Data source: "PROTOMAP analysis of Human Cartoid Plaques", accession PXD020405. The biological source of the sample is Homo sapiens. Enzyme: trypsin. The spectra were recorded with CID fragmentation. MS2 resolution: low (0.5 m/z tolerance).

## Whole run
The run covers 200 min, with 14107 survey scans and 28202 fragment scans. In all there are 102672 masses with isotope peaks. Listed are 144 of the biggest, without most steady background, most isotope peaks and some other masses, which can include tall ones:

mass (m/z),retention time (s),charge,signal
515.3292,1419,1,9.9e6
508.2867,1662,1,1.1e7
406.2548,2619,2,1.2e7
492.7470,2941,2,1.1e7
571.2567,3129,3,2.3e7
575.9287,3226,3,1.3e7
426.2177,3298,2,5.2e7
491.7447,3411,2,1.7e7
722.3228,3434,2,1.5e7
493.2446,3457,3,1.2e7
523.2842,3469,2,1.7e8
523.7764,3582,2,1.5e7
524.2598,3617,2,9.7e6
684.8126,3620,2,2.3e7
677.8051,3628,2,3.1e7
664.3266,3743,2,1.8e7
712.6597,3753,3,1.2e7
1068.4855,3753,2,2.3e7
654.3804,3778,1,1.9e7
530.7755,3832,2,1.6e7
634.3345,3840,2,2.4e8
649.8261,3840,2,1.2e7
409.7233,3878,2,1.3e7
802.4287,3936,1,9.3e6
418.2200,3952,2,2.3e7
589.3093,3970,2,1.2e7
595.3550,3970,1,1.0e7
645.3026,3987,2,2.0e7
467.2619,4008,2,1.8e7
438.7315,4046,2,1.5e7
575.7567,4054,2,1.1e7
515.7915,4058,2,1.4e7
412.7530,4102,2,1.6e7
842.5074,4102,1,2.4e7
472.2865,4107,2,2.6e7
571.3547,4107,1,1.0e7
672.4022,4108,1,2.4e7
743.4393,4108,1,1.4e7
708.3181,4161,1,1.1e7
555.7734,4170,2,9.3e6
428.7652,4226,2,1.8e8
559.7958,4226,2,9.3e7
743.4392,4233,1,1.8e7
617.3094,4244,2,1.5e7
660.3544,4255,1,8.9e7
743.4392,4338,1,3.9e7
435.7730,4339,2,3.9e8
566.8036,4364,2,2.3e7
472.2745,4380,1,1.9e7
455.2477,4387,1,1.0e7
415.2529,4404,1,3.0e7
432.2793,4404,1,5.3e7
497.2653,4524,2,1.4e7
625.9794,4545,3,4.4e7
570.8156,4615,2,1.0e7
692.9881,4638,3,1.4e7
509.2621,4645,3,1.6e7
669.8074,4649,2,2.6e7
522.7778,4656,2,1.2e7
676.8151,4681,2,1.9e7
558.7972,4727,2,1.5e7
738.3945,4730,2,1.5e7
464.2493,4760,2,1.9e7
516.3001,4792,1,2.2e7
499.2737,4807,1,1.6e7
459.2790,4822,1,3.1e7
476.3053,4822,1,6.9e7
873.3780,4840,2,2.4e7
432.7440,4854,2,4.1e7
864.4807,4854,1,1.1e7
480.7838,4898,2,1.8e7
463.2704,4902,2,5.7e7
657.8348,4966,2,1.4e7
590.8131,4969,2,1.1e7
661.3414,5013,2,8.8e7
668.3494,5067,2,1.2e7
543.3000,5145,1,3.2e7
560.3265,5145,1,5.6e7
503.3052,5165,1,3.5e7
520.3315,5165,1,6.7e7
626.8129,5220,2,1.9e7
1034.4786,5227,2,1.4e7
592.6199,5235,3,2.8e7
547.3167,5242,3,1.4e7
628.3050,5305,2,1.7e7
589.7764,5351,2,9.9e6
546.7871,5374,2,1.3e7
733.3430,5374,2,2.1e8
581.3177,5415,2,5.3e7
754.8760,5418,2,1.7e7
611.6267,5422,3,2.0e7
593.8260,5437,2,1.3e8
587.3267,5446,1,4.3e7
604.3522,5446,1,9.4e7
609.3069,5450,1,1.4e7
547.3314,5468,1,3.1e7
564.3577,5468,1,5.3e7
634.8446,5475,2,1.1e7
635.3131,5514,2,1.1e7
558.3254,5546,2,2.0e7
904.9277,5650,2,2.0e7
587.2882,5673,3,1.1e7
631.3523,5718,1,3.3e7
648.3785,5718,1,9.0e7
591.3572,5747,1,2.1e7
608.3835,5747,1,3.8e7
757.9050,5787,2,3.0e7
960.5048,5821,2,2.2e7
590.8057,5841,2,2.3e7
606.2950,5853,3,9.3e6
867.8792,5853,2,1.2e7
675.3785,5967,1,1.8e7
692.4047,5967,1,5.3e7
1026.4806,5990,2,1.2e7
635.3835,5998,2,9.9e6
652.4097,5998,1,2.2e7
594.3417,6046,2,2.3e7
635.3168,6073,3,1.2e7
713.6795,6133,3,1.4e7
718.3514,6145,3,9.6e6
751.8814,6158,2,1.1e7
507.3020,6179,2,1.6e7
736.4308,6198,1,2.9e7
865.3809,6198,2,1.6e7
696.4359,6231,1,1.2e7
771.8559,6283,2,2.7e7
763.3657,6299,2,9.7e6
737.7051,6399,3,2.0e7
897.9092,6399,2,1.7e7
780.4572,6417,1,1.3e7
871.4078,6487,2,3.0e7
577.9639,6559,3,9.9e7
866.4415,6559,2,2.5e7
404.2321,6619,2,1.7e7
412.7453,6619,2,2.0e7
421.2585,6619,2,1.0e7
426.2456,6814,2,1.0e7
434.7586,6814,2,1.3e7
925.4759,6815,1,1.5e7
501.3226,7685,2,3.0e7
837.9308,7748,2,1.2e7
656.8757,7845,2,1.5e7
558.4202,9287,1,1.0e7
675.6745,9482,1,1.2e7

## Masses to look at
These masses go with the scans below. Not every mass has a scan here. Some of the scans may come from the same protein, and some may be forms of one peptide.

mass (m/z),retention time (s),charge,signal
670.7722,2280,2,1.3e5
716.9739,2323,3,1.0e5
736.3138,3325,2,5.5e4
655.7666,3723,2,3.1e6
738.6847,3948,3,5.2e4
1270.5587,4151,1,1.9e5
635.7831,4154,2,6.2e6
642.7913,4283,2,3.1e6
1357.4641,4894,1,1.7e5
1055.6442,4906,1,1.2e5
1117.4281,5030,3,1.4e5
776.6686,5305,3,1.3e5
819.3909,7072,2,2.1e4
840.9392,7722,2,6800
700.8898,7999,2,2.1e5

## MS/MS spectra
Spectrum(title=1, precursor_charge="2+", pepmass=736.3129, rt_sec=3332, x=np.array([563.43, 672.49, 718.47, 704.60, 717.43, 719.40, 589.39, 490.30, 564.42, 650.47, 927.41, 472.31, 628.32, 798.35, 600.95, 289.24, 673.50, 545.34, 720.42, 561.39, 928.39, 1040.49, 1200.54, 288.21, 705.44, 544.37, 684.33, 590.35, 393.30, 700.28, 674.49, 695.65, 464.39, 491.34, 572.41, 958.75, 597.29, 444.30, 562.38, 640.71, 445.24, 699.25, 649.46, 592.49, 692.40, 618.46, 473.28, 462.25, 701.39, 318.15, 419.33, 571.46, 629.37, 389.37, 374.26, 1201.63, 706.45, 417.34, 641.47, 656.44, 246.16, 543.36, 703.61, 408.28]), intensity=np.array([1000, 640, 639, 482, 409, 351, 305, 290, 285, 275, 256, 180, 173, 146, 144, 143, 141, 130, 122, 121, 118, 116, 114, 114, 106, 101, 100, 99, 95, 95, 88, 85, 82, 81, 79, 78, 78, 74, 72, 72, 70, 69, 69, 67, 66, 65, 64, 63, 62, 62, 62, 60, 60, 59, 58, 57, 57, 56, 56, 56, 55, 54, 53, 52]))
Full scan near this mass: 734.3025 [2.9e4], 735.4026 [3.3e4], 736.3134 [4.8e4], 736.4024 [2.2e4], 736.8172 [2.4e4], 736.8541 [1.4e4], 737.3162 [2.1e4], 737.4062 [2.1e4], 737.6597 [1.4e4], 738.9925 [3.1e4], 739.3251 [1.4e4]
Candidate: TAVC(+57.02)IENSC(+57.02)M(+15.99)E(+14.02)K
Estimated confidence: 40%
Interpreted peaks:
m/z 650.47: y10++
m/z 927.41: y7
m/z 798.35: y6
m/z 600.95: y9++
m/z 545.34: b5
m/z 928.39: y7 isotope
m/z 1040.49: y8
m/z 1200.54: y9
m/z 684.33: y5
m/z 464.39: y7++
m/z 597.29: y4
m/z 419.33: y3-H2O
m/z 1201.63: y9 isotope
m/z 656.44: b6-H2O

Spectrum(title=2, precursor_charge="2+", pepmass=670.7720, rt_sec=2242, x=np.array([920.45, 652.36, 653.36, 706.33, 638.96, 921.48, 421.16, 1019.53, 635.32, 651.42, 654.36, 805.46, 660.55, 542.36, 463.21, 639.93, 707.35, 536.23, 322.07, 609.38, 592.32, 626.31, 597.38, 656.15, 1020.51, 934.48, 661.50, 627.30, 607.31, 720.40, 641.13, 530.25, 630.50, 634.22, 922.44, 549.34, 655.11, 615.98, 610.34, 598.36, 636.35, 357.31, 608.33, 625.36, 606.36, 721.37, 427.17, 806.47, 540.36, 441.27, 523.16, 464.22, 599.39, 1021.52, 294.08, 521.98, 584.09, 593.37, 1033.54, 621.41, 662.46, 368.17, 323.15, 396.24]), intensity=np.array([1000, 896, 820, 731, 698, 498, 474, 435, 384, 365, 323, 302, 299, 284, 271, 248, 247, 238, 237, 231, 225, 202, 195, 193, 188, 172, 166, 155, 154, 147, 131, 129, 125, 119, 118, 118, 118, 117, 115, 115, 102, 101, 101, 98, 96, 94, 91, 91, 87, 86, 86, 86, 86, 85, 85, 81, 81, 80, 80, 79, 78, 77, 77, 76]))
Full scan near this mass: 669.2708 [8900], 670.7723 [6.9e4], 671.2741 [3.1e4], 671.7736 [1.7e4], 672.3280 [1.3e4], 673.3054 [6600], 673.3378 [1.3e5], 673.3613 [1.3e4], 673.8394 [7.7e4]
Candidate: M(+15.99)C(+71.04)VDVNEC(+57.02)QR
Estimated confidence: 90%
Interpreted peaks:
m/z 920.45: y7
m/z 706.33: y5
m/z 921.48: y7 isotope
m/z 421.16: b3
m/z 1019.53: y8
m/z 635.32: b5
m/z 805.46: y6
m/z 463.21: y3
m/z 707.35: y5 isotope
m/z 536.23: b4
m/z 322.07: b2
m/z 592.32: y4
m/z 597.38: y9++
m/z 1020.51: y8 isotope
m/z 607.31: a5
m/z 636.35: b5 isotope
m/z 806.47: y6 isotope
m/z 464.22: y3 isotope
m/z 294.08: a2
m/z 593.37: y4 isotope

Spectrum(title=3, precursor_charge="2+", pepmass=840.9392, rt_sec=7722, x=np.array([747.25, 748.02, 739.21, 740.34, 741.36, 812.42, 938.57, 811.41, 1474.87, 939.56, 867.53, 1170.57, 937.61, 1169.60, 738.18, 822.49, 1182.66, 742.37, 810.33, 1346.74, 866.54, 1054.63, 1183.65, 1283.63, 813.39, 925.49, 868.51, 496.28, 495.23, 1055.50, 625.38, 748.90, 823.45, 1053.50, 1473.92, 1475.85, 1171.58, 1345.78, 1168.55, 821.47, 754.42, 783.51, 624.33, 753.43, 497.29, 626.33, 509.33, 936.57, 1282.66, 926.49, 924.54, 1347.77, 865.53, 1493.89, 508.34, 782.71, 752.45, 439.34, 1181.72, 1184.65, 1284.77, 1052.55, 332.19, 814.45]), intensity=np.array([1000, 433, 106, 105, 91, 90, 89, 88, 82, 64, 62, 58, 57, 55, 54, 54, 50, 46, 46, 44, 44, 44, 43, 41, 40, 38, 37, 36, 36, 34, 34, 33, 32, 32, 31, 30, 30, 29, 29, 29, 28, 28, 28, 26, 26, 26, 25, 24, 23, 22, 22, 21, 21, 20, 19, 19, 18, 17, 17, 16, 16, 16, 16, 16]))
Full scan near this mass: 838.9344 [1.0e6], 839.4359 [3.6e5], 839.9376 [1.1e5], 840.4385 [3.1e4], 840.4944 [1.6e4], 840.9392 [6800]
Candidate: GKPRGEEIPTQKPDQ selected as M+1
Estimated confidence: 99%
Interpreted peaks:
m/z 739.21: y13-H2O++
m/z 812.42: y14++
m/z 867.53: b8
m/z 868.51: b8 isotope
m/z 496.28: b5
m/z 625.38: b6
m/z 754.42: b7
m/z 936.57: a9
m/z 439.34: b4

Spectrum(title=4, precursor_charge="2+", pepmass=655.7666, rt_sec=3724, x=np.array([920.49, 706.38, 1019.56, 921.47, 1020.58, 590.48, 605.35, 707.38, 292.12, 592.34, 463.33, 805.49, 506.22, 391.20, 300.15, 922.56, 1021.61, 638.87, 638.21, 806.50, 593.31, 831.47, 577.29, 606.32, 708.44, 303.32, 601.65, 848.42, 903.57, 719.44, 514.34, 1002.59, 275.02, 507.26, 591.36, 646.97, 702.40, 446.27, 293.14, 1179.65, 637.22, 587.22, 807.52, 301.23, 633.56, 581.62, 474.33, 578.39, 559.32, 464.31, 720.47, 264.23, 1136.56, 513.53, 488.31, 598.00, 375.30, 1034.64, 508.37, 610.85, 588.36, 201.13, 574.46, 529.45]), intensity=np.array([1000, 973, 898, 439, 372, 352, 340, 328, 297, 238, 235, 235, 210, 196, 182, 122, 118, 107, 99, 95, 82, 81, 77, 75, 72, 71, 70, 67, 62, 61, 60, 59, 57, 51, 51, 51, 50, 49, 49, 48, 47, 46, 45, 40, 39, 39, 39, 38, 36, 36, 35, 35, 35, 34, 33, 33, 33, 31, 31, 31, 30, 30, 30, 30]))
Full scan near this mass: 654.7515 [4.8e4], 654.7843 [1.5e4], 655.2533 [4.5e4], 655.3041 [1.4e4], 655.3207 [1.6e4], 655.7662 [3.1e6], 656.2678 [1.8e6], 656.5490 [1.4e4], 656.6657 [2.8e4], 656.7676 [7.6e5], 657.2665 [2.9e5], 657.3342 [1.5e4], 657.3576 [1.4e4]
Relative to scan 2, the neutral mass is about 30.01 Da lighter. Shared peaks include that scan's y3, y4, y5, y6, y7 and y8. Shifted by that mass: that scan's b2 to 292.12, b3 to 391.20, b4 to 506.22, b5 to 605.35.
Candidate: MC(+57.02)VDVNEC(+57.02)QR
Estimated confidence: 99%
Interpreted peaks:
m/z 920.49: y7
m/z 706.38: y5
m/z 1019.56: y8
m/z 921.47: y7 isotope
m/z 1020.58: y8 isotope
m/z 590.48: y9++
m/z 605.35: b5
m/z 707.38: y5 isotope
m/z 292.12: b2
m/z 592.34: y4
m/z 463.33: y3
m/z 805.49: y6
m/z 506.22: b4
m/z 391.20: b3
m/z 806.50: y6 isotope
m/z 593.31: y4 isotope
m/z 831.47: b7-NH3
m/z 577.29: a5
m/z 606.32: b5 isotope
m/z 303.32: y2
m/z 848.42: b7
m/z 719.44: b6
m/z 1002.59: y8-NH3
m/z 507.26: b4 isotope
m/z 646.97: precursor-H2O++
m/z 702.40: b6-NH3
m/z 446.27: y3-NH3
m/z 1179.65: y9
m/z 587.22: b5-H2O
m/z 464.31: y3 isotope
m/z 720.47: b6 isotope
m/z 264.23: a2
m/z 1136.56: b9
m/z 488.31: b4-H2O

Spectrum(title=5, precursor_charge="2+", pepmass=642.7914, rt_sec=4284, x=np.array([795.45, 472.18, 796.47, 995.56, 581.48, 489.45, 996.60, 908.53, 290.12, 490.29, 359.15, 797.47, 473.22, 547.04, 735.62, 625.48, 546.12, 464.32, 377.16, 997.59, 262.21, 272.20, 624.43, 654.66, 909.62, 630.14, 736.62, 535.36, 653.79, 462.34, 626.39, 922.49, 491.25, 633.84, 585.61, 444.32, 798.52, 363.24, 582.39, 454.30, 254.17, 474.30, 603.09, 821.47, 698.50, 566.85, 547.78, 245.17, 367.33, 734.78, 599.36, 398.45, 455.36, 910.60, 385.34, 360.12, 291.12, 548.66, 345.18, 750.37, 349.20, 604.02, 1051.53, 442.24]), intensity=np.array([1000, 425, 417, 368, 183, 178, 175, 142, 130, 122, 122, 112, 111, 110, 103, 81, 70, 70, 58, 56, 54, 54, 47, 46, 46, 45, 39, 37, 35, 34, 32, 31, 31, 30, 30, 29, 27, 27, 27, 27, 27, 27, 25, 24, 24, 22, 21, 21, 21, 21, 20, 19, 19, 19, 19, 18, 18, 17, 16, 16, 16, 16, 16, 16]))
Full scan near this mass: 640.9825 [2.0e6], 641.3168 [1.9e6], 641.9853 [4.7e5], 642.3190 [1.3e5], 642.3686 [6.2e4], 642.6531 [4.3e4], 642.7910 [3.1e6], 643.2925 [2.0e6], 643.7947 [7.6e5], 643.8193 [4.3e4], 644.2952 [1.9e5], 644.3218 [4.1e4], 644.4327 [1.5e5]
Candidate: no confident match

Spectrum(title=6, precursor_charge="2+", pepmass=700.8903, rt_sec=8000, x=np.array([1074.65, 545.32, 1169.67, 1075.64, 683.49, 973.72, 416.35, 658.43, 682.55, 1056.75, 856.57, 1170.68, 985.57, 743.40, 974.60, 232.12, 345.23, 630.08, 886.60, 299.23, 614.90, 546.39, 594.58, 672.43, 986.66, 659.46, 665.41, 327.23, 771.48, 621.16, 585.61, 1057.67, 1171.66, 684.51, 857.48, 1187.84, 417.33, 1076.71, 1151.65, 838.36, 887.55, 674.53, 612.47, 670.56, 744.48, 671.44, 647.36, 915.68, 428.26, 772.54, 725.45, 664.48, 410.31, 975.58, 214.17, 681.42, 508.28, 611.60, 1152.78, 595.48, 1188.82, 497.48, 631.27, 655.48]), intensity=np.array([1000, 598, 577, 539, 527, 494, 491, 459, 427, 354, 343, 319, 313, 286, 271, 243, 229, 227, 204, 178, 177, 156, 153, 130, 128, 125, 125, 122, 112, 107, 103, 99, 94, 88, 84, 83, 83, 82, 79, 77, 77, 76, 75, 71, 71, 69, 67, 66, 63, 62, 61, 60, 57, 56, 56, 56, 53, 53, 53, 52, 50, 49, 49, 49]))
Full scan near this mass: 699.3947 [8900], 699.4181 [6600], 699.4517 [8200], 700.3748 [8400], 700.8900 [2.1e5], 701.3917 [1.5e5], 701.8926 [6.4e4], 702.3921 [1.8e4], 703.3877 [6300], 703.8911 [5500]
Candidate: AAAITSDILEALGR
Estimated confidence: 99%
Interpreted peaks:
m/z 1074.65: y10
m/z 545.32: y5
m/z 1169.67: b12
m/z 1075.64: y10 isotope
m/z 973.72: y9
m/z 416.35: y4
m/z 658.43: y6
m/z 1056.75: b11
m/z 856.57: b9
m/z 1170.68: b12 isotope
m/z 985.57: b10
m/z 743.40: b8
m/z 974.60: y9 isotope
m/z 232.12: y2
m/z 345.23: y3
m/z 630.08: y12++
m/z 886.60: y8
m/z 299.23: a4
m/z 546.39: y5 isotope
m/z 594.58: y11++
m/z 986.66: b10 isotope
m/z 659.46: y6 isotope
m/z 665.41: y13++
m/z 327.23: b4
m/z 771.48: y7
m/z 1057.67: b11 isotope
m/z 857.48: b9 isotope
m/z 1187.84: y11
m/z 417.33: y4 isotope
m/z 1151.65: b12-H2O
m/z 838.36: b9-H2O
m/z 887.55: y8 isotope
m/z 612.47: b7-H2O
m/z 744.48: b8 isotope
m/z 428.26: b5
m/z 772.54: y7 isotope
m/z 725.45: b8-H2O
m/z 410.31: b5-H2O
m/z 1152.78: b12-H2O isotope
m/z 1188.82: y11 isotope

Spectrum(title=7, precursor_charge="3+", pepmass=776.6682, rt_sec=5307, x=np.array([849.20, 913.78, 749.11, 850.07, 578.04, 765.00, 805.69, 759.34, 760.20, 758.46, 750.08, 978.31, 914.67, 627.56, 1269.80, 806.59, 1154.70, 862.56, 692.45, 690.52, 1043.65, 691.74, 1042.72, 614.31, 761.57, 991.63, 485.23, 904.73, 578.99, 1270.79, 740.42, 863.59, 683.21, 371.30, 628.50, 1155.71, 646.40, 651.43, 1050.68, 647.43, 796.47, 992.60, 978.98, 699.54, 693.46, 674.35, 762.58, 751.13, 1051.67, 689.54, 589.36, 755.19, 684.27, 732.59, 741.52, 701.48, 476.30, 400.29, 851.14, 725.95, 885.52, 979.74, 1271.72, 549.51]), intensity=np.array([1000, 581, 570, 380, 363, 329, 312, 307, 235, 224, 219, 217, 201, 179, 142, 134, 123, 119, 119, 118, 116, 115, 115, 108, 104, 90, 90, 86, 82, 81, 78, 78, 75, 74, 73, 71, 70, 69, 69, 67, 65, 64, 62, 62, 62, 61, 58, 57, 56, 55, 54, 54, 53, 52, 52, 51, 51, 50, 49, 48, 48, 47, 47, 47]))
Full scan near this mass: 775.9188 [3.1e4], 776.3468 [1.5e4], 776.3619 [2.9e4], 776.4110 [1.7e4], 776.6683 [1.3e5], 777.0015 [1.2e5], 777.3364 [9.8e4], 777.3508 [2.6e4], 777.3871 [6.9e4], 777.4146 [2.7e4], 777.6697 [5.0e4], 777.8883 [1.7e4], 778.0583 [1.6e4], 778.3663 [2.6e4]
Candidate: unassigned

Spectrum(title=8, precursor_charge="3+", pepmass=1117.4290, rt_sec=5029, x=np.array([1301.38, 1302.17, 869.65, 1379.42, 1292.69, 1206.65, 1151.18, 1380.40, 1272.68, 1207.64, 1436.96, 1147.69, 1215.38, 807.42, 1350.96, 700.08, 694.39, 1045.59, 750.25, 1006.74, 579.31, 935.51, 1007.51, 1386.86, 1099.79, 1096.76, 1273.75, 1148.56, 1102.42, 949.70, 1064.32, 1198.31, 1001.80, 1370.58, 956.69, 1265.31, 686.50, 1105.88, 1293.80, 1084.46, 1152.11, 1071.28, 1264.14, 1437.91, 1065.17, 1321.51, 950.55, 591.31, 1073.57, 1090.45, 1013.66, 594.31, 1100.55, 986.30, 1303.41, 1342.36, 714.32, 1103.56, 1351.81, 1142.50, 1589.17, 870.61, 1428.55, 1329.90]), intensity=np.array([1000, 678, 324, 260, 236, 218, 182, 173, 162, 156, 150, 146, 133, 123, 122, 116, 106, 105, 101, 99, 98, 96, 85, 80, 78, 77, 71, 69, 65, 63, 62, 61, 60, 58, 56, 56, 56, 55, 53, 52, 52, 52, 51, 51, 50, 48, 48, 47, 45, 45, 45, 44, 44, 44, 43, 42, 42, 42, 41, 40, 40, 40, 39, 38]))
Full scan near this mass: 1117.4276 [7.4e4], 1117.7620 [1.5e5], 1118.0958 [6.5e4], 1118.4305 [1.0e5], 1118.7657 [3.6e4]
Candidate: DTDM(+15.99)DGVGDQC(+71.04)DNC(+57.02)PLEHNPDQLDSDSDR
Estimated confidence: 70%
Interpreted peaks:
m/z 1301.38: y22++
m/z 869.65: y15++
m/z 1379.42: y24++
m/z 1151.18: y19++ or b20++
m/z 1272.68: b22++ or y21++
m/z 1436.96: y25++
m/z 1147.69: y10
m/z 1215.38: y20++
m/z 807.42: y7 or b8
m/z 1350.96: y23++
m/z 700.08: y12++
m/z 694.39: y6
m/z 1045.59: b18++
m/z 750.25: b7
m/z 1006.74: y17++
m/z 579.31: y5
m/z 935.51: y8
m/z 1386.86: b24++
m/z 1148.56: y10 isotope
m/z 1102.42: b19++
m/z 949.70: y16++
m/z 1321.51: b12-H2O
m/z 594.31: b5

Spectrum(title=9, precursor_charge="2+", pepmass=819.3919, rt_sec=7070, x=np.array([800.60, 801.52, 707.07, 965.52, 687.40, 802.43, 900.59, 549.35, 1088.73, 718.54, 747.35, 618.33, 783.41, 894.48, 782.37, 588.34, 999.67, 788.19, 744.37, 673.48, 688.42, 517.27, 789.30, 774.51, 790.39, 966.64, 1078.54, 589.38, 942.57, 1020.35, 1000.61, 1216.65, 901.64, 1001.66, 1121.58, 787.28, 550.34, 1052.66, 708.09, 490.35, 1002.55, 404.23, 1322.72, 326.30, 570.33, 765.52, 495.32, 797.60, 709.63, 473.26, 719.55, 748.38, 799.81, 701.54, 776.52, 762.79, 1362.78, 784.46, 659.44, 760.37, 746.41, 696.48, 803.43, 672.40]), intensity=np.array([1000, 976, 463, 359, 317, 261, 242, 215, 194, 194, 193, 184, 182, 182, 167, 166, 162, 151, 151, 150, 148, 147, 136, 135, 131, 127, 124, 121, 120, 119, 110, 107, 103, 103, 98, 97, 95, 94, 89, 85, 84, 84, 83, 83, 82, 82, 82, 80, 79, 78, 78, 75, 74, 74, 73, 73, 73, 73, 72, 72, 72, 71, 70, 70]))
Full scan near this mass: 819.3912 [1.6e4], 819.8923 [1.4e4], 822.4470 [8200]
Candidate: AMLDELAM(+15.99)ETLQEK
Estimated confidence: 99%
Interpreted peaks:
m/z 965.52: y8
m/z 718.54: y12++
m/z 747.35: y6
m/z 618.33: y5
m/z 894.48: y7
m/z 744.37: b7
m/z 673.48: b6
m/z 517.27: y4
m/z 966.64: y8 isotope
m/z 1078.54: y9
m/z 1020.35: b9
m/z 1216.65: b11-H2O
m/z 1121.58: b10
m/z 404.23: y3
m/z 1322.72: y11
m/z 748.38: y6 isotope
m/z 1362.78: b12

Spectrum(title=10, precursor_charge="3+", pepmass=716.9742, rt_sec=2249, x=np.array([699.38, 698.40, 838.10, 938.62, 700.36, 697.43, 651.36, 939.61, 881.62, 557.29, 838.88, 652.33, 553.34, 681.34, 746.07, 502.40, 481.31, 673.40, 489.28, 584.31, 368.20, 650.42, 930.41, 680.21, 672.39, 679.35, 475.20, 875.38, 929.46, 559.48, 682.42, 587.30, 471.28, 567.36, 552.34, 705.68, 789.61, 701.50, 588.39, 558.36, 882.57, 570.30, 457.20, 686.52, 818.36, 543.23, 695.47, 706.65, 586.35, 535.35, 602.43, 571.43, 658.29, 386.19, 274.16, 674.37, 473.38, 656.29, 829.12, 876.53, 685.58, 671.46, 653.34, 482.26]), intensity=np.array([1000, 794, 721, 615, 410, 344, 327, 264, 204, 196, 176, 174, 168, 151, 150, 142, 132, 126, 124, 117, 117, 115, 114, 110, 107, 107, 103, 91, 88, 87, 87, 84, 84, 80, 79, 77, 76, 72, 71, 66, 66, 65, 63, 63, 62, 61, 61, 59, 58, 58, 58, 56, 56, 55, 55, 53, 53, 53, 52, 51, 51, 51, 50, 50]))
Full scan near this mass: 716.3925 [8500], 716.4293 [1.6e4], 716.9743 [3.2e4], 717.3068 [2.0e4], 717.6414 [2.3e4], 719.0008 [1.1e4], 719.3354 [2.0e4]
Candidate: LC(+57.02)NSPSPQM(+15.99)N(+0.98)GKPC(+57.02)EGEAR
Estimated confidence: 90%
Not ruled out: LC(+57.02)NSPSPQ(+0.98)M(+15.99)NGKPC(+57.02)EGEAR - 5%
These differ only in where the modification sits.
Interpreted peaks under the best match:
m/z 838.10: y15++
m/z 938.62: y17++
m/z 697.43: y12++
m/z 881.62: y16++
m/z 746.07: y13++
m/z 502.40: y9++
m/z 475.20: b4
m/z 929.46: y8-NH3 or y17-H2O++
m/z 789.61: y14++
m/z 457.20: b4-H2O
m/z 818.36: y7
m/z 543.23: y5-H2O
m/z 602.43: b11++
m/z 274.16: b2

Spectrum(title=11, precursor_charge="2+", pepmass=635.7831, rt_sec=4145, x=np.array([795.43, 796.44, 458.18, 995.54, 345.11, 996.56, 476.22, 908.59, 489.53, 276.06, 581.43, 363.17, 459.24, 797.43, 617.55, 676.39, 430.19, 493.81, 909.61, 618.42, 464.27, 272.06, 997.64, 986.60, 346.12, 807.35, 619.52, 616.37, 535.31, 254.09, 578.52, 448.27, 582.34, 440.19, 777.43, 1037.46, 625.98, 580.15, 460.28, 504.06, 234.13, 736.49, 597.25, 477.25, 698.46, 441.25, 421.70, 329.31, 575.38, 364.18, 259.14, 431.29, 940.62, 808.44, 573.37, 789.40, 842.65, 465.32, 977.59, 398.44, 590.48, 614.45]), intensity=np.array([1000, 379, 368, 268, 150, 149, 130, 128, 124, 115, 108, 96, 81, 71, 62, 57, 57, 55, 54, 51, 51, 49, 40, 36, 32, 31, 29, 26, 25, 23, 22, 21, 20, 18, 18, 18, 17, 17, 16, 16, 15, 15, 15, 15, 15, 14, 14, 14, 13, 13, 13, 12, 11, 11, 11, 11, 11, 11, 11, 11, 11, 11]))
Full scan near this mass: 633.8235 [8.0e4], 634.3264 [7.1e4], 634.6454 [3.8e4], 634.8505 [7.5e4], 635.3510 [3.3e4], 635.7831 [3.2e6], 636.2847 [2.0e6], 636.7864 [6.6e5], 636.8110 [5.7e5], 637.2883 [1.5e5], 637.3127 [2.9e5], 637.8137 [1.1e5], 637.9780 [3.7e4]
Candidate: DC(+57.02)SLPYATESK
Estimated confidence: 99%
Interpreted peaks:
m/z 795.43: y7
m/z 796.44: y7 isotope
m/z 458.18: b4-H2O
m/z 995.54: y9
m/z 345.11: b3-H2O
m/z 996.56: y9 isotope
m/z 476.22: b4
m/z 908.59: y8
m/z 489.53: y9-H2O++
m/z 276.06: b2
m/z 363.17: b3 or y3
m/z 459.24: b4-H2O isotope
m/z 909.61: y8 isotope
m/z 464.27: y4
m/z 807.35: b7
m/z 535.31: y5
m/z 578.52: y10++
m/z 448.27: a4
m/z 477.25: b4 isotope
m/z 808.44: b7 isotope
m/z 465.32: y4 isotope

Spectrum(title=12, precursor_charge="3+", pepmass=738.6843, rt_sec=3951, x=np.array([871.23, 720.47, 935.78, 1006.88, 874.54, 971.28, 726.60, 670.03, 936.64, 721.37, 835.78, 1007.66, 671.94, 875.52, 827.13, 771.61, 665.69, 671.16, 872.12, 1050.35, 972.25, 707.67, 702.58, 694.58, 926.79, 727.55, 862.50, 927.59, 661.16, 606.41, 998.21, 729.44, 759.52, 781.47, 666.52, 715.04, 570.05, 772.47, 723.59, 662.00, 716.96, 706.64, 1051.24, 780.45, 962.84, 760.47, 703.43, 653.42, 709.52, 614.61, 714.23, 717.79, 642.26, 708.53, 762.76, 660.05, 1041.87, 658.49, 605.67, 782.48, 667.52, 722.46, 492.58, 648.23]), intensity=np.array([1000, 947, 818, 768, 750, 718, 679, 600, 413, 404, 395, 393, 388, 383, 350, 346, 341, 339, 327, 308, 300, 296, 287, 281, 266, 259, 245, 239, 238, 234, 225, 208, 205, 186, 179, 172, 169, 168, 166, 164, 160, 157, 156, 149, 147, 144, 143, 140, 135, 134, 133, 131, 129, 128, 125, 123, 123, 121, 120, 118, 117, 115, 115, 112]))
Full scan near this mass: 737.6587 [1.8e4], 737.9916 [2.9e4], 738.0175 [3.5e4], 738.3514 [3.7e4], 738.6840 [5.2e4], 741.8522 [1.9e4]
Candidate: unassigned

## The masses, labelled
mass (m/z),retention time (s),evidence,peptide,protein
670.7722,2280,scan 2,M(+15.99)C(+71.04)VDVNEC(+57.02)QR,FBLN1
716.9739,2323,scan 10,LC(+57.02)NSPSPQM(+15.99)N(+0.98)GKPC(+57.02)EGEAR (site uncertain),THBS1
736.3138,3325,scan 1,TAVC(+57.02)IENSC(+57.02)M(+15.99)E(+14.02)K (only a guess),"POSTN, if the peptide is right"
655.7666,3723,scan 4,MC(+57.02)VDVNEC(+57.02)QR,FBLN1
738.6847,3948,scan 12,no label,-
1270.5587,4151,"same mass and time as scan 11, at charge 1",DC(+57.02)SLPYATESK,FBLN1
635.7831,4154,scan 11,DC(+57.02)SLPYATESK,FBLN1
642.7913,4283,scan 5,no label,-
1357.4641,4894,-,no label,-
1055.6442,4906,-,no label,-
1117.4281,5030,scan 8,DTDM(+15.99)DGVGDQC(+71.04)DNC(+57.02)PLEHNPDQLDSDSDR (uncertain),"THBS1, if the peptide is right"
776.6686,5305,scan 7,no label,-
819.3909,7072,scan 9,AMLDELAM(+15.99)ETLQEK,GRIPAP1
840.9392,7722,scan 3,GKPRGEEIPTQKPDQ selected as M+1,PDE3A
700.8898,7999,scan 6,AAAITSDILEALGR,POSTN

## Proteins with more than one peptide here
- Scans 2, 4 and 11: 2 peptides of Fibulin-1 (FBLN1, P23142). These scans cover residues 49-59 and 396-405 of its 703 residues.